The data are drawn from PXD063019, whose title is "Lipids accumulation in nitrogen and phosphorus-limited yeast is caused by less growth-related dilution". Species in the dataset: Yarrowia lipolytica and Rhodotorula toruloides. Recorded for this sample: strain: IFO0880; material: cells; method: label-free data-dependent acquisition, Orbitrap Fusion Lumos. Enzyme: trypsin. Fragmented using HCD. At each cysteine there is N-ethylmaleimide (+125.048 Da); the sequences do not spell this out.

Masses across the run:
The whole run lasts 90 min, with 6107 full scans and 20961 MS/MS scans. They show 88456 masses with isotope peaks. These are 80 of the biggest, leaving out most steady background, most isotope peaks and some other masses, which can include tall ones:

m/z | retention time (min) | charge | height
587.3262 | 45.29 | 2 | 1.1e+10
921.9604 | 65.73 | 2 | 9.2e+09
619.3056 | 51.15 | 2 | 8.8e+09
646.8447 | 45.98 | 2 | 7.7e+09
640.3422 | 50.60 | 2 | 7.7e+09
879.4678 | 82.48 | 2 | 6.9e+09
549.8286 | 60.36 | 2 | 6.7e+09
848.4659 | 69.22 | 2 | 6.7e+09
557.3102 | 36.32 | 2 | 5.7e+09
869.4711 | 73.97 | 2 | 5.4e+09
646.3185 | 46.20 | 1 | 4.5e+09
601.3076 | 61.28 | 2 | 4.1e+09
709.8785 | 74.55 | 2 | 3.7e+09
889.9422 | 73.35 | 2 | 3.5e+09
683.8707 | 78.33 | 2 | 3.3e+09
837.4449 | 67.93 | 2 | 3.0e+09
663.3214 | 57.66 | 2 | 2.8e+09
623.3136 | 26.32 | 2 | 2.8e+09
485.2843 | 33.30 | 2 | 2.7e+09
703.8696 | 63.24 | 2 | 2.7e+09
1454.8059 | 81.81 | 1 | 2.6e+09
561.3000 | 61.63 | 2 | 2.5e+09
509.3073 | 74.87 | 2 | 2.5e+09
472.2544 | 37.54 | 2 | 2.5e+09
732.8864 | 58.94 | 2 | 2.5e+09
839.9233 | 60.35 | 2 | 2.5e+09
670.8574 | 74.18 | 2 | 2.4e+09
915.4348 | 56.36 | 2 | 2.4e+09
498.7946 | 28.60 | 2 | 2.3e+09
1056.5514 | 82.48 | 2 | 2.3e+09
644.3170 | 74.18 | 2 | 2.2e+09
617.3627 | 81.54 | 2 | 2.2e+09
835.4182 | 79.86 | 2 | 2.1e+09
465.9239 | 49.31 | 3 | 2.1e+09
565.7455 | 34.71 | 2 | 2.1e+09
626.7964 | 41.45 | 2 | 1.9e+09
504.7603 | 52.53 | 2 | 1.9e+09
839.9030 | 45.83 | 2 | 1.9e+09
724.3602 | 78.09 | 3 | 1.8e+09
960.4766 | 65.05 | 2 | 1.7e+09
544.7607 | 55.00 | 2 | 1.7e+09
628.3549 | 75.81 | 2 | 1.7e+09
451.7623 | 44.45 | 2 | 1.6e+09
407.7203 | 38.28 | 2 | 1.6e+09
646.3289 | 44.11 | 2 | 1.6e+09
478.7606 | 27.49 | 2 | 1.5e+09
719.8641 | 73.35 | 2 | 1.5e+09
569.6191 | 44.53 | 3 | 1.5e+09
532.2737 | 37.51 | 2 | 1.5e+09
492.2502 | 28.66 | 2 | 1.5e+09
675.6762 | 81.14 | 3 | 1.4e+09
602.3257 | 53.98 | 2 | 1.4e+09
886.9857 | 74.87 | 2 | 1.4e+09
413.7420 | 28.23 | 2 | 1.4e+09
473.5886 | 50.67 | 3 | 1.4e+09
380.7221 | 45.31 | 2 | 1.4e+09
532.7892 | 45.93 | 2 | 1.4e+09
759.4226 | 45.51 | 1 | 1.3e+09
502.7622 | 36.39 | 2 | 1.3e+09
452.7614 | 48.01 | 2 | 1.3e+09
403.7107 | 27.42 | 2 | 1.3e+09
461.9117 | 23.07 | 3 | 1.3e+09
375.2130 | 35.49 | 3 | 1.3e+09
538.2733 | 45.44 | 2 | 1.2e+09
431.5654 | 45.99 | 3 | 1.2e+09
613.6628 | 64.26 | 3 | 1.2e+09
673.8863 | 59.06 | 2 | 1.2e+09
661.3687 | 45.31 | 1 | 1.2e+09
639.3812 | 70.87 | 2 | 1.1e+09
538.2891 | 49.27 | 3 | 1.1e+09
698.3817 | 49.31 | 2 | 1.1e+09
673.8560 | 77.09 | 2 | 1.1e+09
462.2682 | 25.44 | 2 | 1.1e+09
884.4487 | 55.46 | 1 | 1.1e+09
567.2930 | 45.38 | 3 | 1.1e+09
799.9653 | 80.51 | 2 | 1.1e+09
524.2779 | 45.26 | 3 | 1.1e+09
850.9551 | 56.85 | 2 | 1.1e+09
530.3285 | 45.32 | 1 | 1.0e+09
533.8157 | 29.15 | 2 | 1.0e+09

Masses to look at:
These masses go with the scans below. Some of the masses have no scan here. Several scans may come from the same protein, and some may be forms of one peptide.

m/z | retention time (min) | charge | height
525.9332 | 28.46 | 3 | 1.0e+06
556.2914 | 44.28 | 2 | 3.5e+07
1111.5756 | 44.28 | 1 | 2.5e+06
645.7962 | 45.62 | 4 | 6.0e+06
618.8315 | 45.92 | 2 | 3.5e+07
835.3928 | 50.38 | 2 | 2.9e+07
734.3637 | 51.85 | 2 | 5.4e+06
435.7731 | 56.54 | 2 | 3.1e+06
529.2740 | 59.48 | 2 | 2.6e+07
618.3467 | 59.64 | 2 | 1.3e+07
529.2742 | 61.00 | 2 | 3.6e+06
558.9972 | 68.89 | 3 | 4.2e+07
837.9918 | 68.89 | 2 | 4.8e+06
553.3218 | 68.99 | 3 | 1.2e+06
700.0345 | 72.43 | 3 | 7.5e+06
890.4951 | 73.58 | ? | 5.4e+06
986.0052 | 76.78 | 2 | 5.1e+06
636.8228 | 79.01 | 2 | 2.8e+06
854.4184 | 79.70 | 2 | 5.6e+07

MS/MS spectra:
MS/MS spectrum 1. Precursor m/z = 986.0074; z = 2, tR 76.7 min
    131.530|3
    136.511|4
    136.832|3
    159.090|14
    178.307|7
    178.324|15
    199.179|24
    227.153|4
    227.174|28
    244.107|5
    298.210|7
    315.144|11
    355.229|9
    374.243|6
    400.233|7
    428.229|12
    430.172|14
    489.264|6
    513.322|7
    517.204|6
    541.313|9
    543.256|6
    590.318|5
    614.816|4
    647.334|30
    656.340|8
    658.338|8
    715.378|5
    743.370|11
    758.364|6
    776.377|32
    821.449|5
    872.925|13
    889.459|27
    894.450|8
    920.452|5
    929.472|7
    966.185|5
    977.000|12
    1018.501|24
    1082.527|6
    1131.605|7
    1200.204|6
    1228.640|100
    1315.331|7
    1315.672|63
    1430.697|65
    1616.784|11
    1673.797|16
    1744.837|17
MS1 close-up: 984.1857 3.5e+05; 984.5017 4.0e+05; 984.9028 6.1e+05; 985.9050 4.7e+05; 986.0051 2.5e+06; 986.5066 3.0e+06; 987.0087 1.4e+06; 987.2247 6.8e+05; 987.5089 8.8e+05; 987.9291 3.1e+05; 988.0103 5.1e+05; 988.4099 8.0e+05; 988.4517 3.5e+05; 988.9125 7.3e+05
Best match: ILAGWDSPIEIEGTDQVK - 99%
Ions assigned:
  374.243 y3
  489.264 y4
  590.318 y5
  647.334 y6
  776.377 y7
  889.459 y8
  1018.501 y9
  1228.640 y11
  614.816 y11++
  1315.672 y12
  658.338 y12++
  1430.697 y13
  1616.784 y14
  1673.797 y15
  1744.837 y16
  872.925 y16++
  929.472 y17++
  227.174 b2
  298.210 b3
  355.229 b4
  541.313 b5
  656.340 b6
  743.370 b7
  758.364 y7-H2O
  920.452 y17-H2O++
  199.179 a2
  715.378 a7
  977.000 parent-H2O++
  244.107 internal-GW
  315.144 internal-AGW
  428.229 internal-LAGW
  430.172 internal-AGWD
  159.090 immonium W

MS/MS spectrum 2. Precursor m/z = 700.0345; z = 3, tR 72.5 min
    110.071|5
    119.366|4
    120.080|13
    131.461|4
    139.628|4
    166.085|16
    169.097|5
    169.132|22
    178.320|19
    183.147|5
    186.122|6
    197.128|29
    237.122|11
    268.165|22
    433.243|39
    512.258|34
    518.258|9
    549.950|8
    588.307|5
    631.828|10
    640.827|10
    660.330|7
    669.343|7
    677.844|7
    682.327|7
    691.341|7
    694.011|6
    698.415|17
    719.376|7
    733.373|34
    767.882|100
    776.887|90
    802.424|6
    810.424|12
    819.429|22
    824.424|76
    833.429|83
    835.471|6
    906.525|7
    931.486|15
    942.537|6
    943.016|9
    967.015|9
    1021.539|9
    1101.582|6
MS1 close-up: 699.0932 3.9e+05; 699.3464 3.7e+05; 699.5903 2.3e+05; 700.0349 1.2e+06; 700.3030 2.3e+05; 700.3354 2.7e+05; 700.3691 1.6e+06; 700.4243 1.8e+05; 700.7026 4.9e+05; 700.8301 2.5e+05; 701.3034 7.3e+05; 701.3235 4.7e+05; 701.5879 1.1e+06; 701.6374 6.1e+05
Best match: RDVTLIHADTGTGQSLPVAF - 99%
Ions assigned:
  166.085 y1
  237.122 y2
  433.243 y4
  698.415 b6
  835.471 b7
  906.525 b8
  1021.539 b9
  640.827 b12++
  669.343 b13++
  733.373 b14++
  776.887 b15++
  833.429 b16++
  931.486 b18++
  967.015 b19++
  631.828 b12-H2O++
  660.330 b13-H2O++
  767.882 b15-H2O++
  824.424 b16-H2O++
  169.132 internal-PV-CO
  197.128 internal-PV
  268.165 internal-PVA
  110.071 immonium H
  120.080 immonium F

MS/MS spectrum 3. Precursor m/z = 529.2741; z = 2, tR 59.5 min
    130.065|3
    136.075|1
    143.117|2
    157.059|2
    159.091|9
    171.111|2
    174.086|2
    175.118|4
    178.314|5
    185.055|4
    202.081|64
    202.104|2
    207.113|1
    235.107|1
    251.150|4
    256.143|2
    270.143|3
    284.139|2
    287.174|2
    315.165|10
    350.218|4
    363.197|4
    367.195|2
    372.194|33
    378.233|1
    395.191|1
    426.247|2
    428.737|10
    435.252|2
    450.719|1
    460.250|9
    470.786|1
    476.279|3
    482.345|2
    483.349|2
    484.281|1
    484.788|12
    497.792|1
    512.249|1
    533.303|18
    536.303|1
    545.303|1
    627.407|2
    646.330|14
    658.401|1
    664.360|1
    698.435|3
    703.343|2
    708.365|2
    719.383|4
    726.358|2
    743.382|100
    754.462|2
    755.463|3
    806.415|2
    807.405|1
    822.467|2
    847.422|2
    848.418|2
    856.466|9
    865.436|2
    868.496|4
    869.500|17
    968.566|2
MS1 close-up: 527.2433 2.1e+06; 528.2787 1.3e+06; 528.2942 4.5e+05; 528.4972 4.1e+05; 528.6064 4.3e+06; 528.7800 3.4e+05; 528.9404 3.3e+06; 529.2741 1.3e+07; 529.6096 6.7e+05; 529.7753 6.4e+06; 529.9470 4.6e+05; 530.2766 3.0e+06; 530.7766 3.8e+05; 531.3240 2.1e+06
Best match: SNLPWGLN(+0.98)R - 95%
Ions assigned:
  175.118 y1
  460.250 y4
  646.330 y5
  743.382 y6
  372.194 y6++
  856.466 y7
  428.737 y7++
  202.081 b2
  315.165 b3
  726.358 y6-NH3
  185.055 b2-NH3
  395.191 b4-NH3
  174.086 a2
  287.174 a3
  143.117 internal-GL-CO
  171.111 internal-GL
  256.143 internal-PW-CO
  284.139 internal-PW
  159.091 immonium W

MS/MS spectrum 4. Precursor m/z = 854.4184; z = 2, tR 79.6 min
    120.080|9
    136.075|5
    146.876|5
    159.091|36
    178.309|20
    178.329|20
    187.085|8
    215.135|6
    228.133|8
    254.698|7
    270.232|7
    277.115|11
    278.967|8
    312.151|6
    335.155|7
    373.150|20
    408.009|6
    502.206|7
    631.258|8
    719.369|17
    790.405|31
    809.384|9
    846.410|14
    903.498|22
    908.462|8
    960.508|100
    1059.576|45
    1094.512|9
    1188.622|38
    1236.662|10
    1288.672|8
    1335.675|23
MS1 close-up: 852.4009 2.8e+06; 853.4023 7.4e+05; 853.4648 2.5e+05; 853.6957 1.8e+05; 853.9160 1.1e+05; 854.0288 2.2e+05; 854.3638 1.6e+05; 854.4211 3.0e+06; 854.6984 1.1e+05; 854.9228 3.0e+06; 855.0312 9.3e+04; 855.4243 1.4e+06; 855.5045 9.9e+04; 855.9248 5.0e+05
Best match: EGWFEVGLANETLSR - 99%
Ions assigned:
  719.369 y6
  790.405 y7
  903.498 y8
  960.508 y9
  1059.576 y10
  1188.622 y11
  1335.675 y12
  373.150 b3
  502.206 b4-H2O
  631.258 b5-H2O
  120.080 immonium F
  159.091 immonium W

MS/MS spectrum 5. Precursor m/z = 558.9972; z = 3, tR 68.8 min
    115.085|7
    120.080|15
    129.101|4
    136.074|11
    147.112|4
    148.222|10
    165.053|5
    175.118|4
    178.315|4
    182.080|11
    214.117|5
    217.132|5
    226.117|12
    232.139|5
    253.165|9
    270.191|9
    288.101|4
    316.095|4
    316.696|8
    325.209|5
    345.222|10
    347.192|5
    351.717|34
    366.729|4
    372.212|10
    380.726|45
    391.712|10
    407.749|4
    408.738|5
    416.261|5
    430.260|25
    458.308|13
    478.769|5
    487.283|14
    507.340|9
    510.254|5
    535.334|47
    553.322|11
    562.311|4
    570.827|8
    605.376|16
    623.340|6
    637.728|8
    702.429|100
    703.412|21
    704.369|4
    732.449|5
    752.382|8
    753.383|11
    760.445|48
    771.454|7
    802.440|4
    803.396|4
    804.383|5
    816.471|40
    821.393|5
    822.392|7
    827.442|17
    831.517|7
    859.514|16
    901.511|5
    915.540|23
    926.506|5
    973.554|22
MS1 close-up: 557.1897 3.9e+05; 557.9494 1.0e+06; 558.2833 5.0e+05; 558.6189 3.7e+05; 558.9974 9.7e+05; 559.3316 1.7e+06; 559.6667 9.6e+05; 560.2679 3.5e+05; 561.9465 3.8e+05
Best match: LRPPAPQVNPFLLGR - 99%
Ions assigned:
  175.118 y1
  232.139 y2
  345.222 y3
  458.308 y4
  605.376 y5
  702.429 y6
  351.717 y6++
  816.471 y7
  408.738 y7++
  915.540 y8
  570.827 y10++
  270.191 b2
  535.334 b5
  316.696 b6++
  760.445 b7
  380.726 b7++
  859.514 b8
  430.260 b8++
  973.554 b9
  487.283 b9++
  562.311 y10-NH3++
  253.165 b2-NH3
  372.212 b7-NH3++
  478.769 b9-NH3++
  507.340 a5
  732.449 a7
  831.517 a8
  553.322 parent-NH3+++
  214.117 internal-VN
  226.117 internal-PQ
  120.080 immonium F

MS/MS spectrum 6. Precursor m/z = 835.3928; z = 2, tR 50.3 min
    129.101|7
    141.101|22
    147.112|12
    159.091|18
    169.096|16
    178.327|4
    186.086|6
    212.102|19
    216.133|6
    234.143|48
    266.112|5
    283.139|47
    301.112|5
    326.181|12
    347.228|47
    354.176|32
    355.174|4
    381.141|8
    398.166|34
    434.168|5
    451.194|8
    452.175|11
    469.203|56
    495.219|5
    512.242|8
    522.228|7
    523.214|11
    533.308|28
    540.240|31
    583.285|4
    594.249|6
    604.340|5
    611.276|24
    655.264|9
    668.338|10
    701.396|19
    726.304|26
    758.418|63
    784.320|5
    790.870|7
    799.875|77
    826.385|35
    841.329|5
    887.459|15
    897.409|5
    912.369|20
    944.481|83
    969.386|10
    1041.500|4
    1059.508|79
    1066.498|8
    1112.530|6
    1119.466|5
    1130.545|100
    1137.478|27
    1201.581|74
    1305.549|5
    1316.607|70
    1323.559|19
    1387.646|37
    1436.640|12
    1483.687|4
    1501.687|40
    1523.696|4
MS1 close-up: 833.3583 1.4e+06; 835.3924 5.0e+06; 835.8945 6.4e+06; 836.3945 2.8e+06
Best match: APNADAADGEGPAWLSK - 99%
Ions assigned:
  147.112 y1
  234.143 y2
  347.228 y3
  533.308 y4
  604.340 y5
  701.396 y6
  758.418 y7
  887.459 y8
  944.481 y9
  1059.508 y10
  1130.545 y11
  1201.581 y12
  1316.607 y13
  1387.646 y14
  1501.687 y15
  799.875 y16++
  169.096 b2
  283.139 b3
  354.176 b4
  469.203 b5
  540.240 b6
  611.276 b7
  726.304 b8
  912.369 b10
  969.386 b11
  1137.478 b13
  1323.559 b14
  1436.640 b15
  129.101 y1-H2O
  216.133 y2-H2O
  1041.500 y10-H2O
  1112.530 y11-H2O
  1483.687 y15-H2O
  790.870 y16-H2O++
  266.112 b3-NH3
  451.194 b5-H2O
  452.175 b5-NH3
  522.228 b6-H2O
  523.214 b6-NH3
  594.249 b7-NH3
  1119.466 b13-H2O
  1305.549 b14-H2O
  141.101 a2
  326.181 a4
  512.242 a6
  583.285 a7
  826.385 parent-H2O++
  186.086 internal-NA
  212.102 internal-PN
  301.112 internal-NAD
  355.174 internal-PAW
  398.166 internal-PNAD
  159.091 immonium W

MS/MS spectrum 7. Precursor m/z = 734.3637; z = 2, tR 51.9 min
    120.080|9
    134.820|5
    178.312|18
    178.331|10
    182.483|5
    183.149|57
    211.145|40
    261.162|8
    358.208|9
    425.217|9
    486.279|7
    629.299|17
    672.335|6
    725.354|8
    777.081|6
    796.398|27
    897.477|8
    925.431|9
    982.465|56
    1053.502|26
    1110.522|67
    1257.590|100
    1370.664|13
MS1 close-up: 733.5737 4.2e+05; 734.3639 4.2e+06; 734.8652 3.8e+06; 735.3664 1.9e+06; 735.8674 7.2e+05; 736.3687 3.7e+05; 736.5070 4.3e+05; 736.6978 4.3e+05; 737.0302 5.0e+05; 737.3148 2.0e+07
Best match: PLFGAGETNGVSYR - 99%
Ions assigned:
  425.217 y3
  796.398 y7
  925.431 y8
  982.465 y9
  1053.502 y10
  1110.522 y11
  1257.590 y12
  629.299 y12++
  1370.664 y13
  211.145 b2
  358.208 b3
  486.279 b5
  672.335 b7
  183.149 a2
  725.354 parent-H2O++
  261.162 internal-LF
  120.080 immonium F

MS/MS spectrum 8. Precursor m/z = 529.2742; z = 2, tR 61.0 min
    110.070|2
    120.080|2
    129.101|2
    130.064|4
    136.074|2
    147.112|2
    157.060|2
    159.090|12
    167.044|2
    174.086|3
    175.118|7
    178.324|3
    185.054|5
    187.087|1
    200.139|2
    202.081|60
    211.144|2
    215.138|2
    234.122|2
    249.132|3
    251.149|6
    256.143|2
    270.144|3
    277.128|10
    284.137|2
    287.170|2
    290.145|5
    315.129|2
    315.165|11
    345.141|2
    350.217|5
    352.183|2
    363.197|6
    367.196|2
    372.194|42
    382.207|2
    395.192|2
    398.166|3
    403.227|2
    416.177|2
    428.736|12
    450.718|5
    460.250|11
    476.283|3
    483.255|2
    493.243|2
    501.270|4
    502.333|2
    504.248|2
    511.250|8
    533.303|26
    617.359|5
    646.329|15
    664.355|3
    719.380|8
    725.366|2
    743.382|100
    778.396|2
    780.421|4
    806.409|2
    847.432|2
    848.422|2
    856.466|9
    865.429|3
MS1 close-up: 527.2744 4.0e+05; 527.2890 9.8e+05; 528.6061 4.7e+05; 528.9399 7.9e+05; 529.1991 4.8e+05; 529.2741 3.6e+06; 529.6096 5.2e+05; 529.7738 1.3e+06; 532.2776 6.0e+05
The same precursor as scan 3. Recurring here: scan 3's b3, y1, y4, y5, y6, y6++, y7 and y7++.
Best match: SNLPWGLN(+0.98)R - 99%
Ions assigned:
  175.118 y1
  290.145 y2
  403.227 y3
  460.250 y4
  646.329 y5
  743.382 y6
  372.194 y6++
  856.466 y7
  428.736 y7++
  202.081 b2
  315.165 b3
  185.054 b2-NH3
  395.192 b4-NH3
  174.086 a2
  287.170 a3
  211.144 internal-LP
  256.143 internal-PW-CO
  284.137 internal-PW
  159.090 immonium W

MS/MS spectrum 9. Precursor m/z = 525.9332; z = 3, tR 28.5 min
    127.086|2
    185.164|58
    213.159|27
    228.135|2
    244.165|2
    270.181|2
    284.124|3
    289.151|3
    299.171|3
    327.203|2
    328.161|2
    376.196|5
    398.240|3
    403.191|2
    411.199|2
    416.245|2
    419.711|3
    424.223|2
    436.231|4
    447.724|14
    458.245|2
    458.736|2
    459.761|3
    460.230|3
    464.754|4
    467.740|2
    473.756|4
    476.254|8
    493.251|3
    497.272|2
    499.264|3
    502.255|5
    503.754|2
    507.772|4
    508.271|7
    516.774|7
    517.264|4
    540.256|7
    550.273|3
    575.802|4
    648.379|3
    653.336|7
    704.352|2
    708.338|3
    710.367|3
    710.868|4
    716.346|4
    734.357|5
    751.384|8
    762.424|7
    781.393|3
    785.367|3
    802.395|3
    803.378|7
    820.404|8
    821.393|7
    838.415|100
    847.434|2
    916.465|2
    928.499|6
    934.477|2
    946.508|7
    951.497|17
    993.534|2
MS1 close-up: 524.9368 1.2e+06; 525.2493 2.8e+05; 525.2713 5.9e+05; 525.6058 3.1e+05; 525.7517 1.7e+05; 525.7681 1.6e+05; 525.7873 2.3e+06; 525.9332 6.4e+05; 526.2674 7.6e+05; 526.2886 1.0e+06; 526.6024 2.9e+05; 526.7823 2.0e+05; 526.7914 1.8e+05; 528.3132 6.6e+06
Best match: APDAAALQSPPHSGTR - 50%; alternatively APDAAALSQPPHSGTR - 25%; alternatively something unlisted - 25%
The order of two neighbouring residues is in doubt.
Ions assigned for the first candidate:
  751.384 y7
  376.196 y7++
  838.415 y8
  419.711 y8++
  575.802 y11++
  704.352 y14++
  502.255 y15+++
  284.124 b3
  403.191 y4-NH3
  540.256 y5-NH3
  734.357 y7-NH3
  820.404 y8-H2O
  821.393 y8-NH3
  411.199 y8-NH3++
  327.203 internal-AAAL

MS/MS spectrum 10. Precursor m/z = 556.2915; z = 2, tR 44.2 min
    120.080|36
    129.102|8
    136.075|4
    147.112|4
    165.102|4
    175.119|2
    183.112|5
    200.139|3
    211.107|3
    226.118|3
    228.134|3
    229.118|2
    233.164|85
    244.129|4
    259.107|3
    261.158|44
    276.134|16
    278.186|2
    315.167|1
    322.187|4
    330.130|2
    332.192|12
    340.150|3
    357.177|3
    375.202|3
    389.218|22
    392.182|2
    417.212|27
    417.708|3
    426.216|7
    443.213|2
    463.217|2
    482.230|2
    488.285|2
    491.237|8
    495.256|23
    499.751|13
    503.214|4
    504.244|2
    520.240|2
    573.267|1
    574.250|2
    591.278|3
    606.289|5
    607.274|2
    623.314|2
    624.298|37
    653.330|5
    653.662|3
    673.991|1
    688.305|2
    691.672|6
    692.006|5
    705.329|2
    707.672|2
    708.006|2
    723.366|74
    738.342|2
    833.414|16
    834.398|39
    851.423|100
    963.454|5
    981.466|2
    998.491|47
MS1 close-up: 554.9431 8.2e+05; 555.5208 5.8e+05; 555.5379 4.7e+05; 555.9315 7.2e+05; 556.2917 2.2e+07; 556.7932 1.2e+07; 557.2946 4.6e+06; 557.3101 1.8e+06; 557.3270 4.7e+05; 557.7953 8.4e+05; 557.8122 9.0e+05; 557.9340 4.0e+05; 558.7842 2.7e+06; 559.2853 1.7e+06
Best match: IFQVEYANK - 99%
Ions assigned:
  147.112 y1
  332.192 y3
  495.256 y4
  624.298 y5
  723.366 y6
  426.216 y7++
  998.491 y8
  499.751 y8++
  261.158 b2
  389.218 b3
  488.285 b4
  851.423 b7
  129.102 y1-H2O
  244.129 y2-NH3
  315.167 y3-NH3
  606.289 y5-H2O
  607.274 y5-NH3
  417.212 y7-H2O++
  981.466 y8-NH3
  491.237 y8-NH3++
  833.414 b7-H2O
  834.398 b7-NH3
  233.164 a2
  200.139 internal-QV-CO
  211.107 internal-VE-H2O
  228.134 internal-QV
  229.118 internal-VE
  276.134 internal-FQ
  357.177 internal-QVE
  375.202 internal-FQV
  392.182 internal-VEY
  463.217 internal-VEYA
  504.244 internal-FQVE
  520.240 internal-QVEY
  120.080 immonium F
  136.075 immonium Y

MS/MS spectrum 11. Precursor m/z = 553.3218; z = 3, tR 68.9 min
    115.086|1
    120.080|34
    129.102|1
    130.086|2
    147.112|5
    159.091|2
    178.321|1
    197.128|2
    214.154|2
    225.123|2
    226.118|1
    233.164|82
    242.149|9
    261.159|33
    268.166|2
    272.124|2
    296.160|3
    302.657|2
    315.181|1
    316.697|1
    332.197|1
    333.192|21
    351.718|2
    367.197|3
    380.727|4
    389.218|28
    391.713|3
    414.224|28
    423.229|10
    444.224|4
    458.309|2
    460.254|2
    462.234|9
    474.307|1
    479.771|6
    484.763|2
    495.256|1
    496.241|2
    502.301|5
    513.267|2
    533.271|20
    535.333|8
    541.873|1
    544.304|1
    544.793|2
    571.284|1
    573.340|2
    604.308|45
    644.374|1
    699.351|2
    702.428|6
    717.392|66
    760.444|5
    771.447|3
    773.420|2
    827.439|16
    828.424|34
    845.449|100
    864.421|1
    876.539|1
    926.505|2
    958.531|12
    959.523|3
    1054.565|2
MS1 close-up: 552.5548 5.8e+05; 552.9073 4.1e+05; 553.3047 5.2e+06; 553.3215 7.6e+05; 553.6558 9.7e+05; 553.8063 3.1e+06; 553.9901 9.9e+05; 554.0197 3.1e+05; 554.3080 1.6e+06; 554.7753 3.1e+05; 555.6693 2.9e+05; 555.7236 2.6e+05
Best match: LRPPAPQVN(-17.03)PFLLGR - 40%; alternatively something unlisted - 60%
Ions assigned:
  458.309 y4
  702.428 y6
  351.718 y6++
  535.333 b5
  316.697 b6++
  760.444 b7
  380.727 b7++
  391.713 y7-NH3++
  120.080 immonium F

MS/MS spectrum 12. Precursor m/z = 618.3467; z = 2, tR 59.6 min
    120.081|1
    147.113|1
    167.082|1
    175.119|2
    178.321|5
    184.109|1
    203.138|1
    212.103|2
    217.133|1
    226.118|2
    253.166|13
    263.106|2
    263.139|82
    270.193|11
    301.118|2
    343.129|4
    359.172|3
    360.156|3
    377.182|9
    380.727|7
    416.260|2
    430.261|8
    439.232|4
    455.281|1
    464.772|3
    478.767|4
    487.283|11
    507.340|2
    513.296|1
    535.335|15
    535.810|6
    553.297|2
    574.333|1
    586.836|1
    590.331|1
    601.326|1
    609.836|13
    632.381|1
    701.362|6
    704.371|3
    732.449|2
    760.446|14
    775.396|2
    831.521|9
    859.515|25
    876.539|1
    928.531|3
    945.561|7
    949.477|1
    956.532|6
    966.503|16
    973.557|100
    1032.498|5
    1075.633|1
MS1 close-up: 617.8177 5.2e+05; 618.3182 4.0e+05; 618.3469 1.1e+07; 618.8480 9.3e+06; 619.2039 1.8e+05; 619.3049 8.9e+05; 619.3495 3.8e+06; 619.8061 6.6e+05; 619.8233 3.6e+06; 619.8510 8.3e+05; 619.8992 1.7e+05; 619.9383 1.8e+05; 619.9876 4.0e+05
Relative to scan 5, this peptide measures about 439.29 Da lighter. The peaks in common include scan 5's b2, b5, b7, b7++, b8, b8++, b9 and b9++. Moved by the same mass: that scan's y6 to 263.139 (y2 here), y7 to 377.182 (y3 here).
Best match: LRPPAPQVNPF - 99%
Ions assigned:
  263.139 y2
  377.182 y3
  701.362 y6
  966.503 y9
  270.193 b2
  535.335 b5
  760.446 b7
  380.727 b7++
  859.515 b8
  430.261 b8++
  973.557 b9
  487.283 b9++
  535.810 b10++
  359.172 y3-H2O
  360.156 y3-NH3
  949.477 y9-NH3
  553.297 y10-NH3++
  253.166 b2-NH3
  956.532 b9-NH3
  478.767 b9-NH3++
  507.340 a5
  732.449 a7
  831.521 a8
  945.561 a9
  609.836 parent-NH3++
  184.109 internal-NP-CO
  212.103 internal-NP
  226.118 internal-PQ
  439.232 internal-PQVN
  590.331 internal-PPAPQV
  120.081 immonium F

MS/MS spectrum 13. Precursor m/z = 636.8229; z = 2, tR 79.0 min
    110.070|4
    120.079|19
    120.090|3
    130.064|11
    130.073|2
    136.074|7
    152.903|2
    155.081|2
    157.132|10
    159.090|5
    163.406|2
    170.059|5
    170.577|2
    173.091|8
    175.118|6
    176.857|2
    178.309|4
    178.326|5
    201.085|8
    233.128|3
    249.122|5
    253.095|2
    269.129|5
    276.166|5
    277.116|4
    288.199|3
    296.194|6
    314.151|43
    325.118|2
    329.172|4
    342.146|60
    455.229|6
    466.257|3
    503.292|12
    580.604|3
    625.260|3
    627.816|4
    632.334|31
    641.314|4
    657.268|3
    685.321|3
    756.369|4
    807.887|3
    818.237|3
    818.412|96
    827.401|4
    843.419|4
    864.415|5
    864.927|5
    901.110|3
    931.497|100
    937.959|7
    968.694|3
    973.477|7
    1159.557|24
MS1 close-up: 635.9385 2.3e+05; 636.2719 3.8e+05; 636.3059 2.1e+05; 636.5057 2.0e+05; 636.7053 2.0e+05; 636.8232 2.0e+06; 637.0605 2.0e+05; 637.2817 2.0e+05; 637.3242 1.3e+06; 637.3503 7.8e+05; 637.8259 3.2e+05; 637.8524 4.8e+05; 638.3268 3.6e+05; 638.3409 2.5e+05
Best match: LCIWENITR - 99%
Ions assigned:
  175.118 y1
  276.166 y2
  503.292 y4
  632.334 y5
  818.412 y6
  931.497 y7
  466.257 y7++
  1159.557 y8
  342.146 b2
  455.229 b3
  641.314 b4
  314.151 a2
  627.816 parent-H2O++
  657.268 internal-CIWE
  159.090 immonium W

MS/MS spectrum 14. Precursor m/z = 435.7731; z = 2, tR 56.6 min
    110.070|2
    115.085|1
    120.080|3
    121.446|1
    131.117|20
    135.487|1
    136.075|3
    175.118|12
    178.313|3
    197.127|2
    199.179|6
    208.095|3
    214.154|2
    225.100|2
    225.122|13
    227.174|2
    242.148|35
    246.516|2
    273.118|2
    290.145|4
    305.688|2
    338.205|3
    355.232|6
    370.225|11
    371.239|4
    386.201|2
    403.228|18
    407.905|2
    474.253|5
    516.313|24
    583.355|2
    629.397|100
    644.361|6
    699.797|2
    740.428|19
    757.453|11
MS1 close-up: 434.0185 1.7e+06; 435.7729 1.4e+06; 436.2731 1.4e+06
Best match: LQLIIDR - 85%; alternatively LQILLDR - 5%; alternatively LQIILDR - 5%
These differ only by I and L, which have the same mass.
Ions assigned for the first candidate:
  175.118 y1
  290.145 y2
  403.228 y3
  516.313 y4
  629.397 y5
  757.453 y6
  242.148 b2
  355.232 b3
  273.118 y2-NH3
  386.201 y3-NH3
  740.428 y6-NH3
  370.225 y6-H2O++
  225.122 b2-NH3
  338.205 b3-NH3
  214.154 a2
  199.179 internal-LI-CO
  227.174 internal-LI

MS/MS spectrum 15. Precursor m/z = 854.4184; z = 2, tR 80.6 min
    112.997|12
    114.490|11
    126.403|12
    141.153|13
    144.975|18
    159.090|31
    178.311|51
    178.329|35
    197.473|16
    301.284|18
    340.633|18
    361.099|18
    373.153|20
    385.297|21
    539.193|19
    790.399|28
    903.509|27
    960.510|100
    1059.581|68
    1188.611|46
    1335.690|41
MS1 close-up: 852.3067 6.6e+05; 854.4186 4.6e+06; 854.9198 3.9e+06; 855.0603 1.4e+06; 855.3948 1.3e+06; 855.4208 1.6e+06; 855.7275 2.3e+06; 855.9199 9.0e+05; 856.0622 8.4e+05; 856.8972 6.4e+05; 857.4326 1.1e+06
The same precursor as scan 4. Recurring here: scan 4's b3, y7, y9, y10, y11 and y12.
Best match: EGWFEVGLANETLSR - 90%
Ions assigned:
  790.399 y7
  960.510 y9
  1059.581 y10
  1188.611 y11
  1335.690 y12
  373.153 b3
  159.090 immonium W

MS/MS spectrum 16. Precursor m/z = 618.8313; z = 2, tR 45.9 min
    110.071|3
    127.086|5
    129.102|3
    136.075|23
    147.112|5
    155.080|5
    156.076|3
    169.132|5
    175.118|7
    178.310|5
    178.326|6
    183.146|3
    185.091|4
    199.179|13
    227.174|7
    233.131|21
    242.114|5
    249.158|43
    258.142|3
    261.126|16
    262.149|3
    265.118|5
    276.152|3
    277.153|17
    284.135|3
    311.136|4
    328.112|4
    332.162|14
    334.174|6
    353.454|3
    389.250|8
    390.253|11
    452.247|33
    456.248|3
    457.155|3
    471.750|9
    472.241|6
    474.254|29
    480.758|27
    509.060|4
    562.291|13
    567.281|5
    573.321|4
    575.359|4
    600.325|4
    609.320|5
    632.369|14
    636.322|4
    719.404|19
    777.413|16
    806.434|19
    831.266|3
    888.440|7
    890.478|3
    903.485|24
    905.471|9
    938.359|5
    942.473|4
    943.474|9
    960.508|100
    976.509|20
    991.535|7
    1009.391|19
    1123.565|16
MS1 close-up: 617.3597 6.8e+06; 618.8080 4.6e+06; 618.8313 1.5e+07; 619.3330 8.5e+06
Best match: IYGPSSGSLISR - 99%
Ions assigned:
  175.118 y1
  262.149 y2
  632.369 y6
  719.404 y7
  806.434 y8
  903.485 y9
  452.247 y9++
  960.508 y10
  480.758 y10++
  1123.565 y11
  562.291 y11++
  277.153 b2
  334.174 b3
  943.474 y10-NH3
  471.750 y10-H2O++
  472.241 y10-NH3++
  249.158 a2
  127.086 internal-GP-CO
  155.080 internal-GP
  185.091 internal-PS
  199.179 internal-LI-CO
  227.174 internal-LI
  242.114 internal-GPS
  258.142 internal-GSL
  136.075 immonium Y
Likely co-fragmented peptide: M(+15.99)LAQGFVPTEK/2 at m/z 618.82, with y1 147.112, b2 261.126, y2 276.152, b3 332.162, y4 474.254, y5 573.321, y7 777.413, y8 905.471, y9 976.509

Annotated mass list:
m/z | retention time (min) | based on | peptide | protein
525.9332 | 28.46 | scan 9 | APDAAALQSPPHSGTR (only a guess) | -
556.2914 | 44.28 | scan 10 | IFQVEYANK | Proteasome subunit alpha type (A0A061AR97)
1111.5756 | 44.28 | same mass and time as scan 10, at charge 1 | IFQVEYANK | Proteasome subunit alpha type (A0A061AR97)
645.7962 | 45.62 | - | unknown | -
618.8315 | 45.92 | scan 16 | IYGPSSGSLISR | Protein kinase-like domain-containing protein (A0A2T0A5D2)
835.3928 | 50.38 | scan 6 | APNADAADGEGPAWLSK | FGENESH: predicted gene_8.483 protein (A0A0K3CJD2)
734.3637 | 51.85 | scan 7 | PLFGAGETNGVSYR | FGENESH: predicted gene_8.483 protein (A0A0K3CJD2)
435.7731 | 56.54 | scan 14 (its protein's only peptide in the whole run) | LQLIIDR | BY PROTMAP: gi|472586719|gb|EMS24238.1| regulatory subunit for Cdc7p protein kinase [Rhodosporidium toruloides NP11] gi|647398132|emb|CDR41759.1| RHTO0S06e05710g1_1 [Rhodosporidium toruloides] (A0A0K3C8N5) (rests on one peptide)
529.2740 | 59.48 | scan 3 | SNLPWGLN(+0.98)R | 60S ribosomal protein L36 (A0A061B474)
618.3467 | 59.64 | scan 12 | LRPPAPQVNPF | Proteophosphoglycan 5 (A0A0K3CDY4)
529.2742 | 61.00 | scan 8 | SNLPWGLN(+0.98)R | 60S ribosomal protein L36 (A0A061B474)
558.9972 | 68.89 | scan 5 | LRPPAPQVNPFLLGR | Proteophosphoglycan 5 (A0A0K3CDY4)
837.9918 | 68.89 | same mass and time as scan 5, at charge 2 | LRPPAPQVNPFLLGR | Proteophosphoglycan 5 (A0A0K3CDY4)
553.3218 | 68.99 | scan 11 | LRPPAPQVN(-17.03)PFLLGR (only a guess) | Proteophosphoglycan 5 (A0A0K3CDY4), if the peptide is right
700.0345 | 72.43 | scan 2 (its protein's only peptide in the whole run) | RDVTLIHADTGTGQSLPVAF | phosphatidylserine decarboxylase (A0A061BEK6) (rests on one peptide)
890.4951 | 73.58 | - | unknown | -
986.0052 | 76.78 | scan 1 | ILAGWDSPIEIEGTDQVK | Proteasome subunit alpha type (A0A061AR97)
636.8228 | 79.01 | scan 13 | LCIWENITR | Protein kinase-like domain-containing protein (A0A2T0A5D2)
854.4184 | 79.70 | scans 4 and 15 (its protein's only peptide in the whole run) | EGWFEVGLANETLSR | Riboflavin synthase (A0A0K3CA01) (rests on one peptide)

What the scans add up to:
- Scans 1 and 10: 2 peptides of Proteasome subunit alpha type (RHTO0S_04e07844g, A0A061AR97). These scans cover residues 21-29 and 137-154 of its 267 residues.
- Scans 5 and 12: 2 peptides of Proteophosphoglycan 5 (FGENESH: predicted gene_7.190, A0A0K3CDY4). These scans cover residues 24-38 of its 538 residues. Scan 11 may belong here too.
- Scans 6 and 7: 2 peptides of FGENESH: predicted gene_8.483 protein (FGENESH: predicted gene_8.483, A0A0K3CJD2). These scans cover residues 54-67 and 204-220 of its 747 residues.
- Scans 13 and 16: 2 peptides of Protein kinase-like domain-containing protein (AAT19DRAFT_15982, A0A2T0A5D2). These scans cover residues 301-312 and 527-535 of its 862 residues.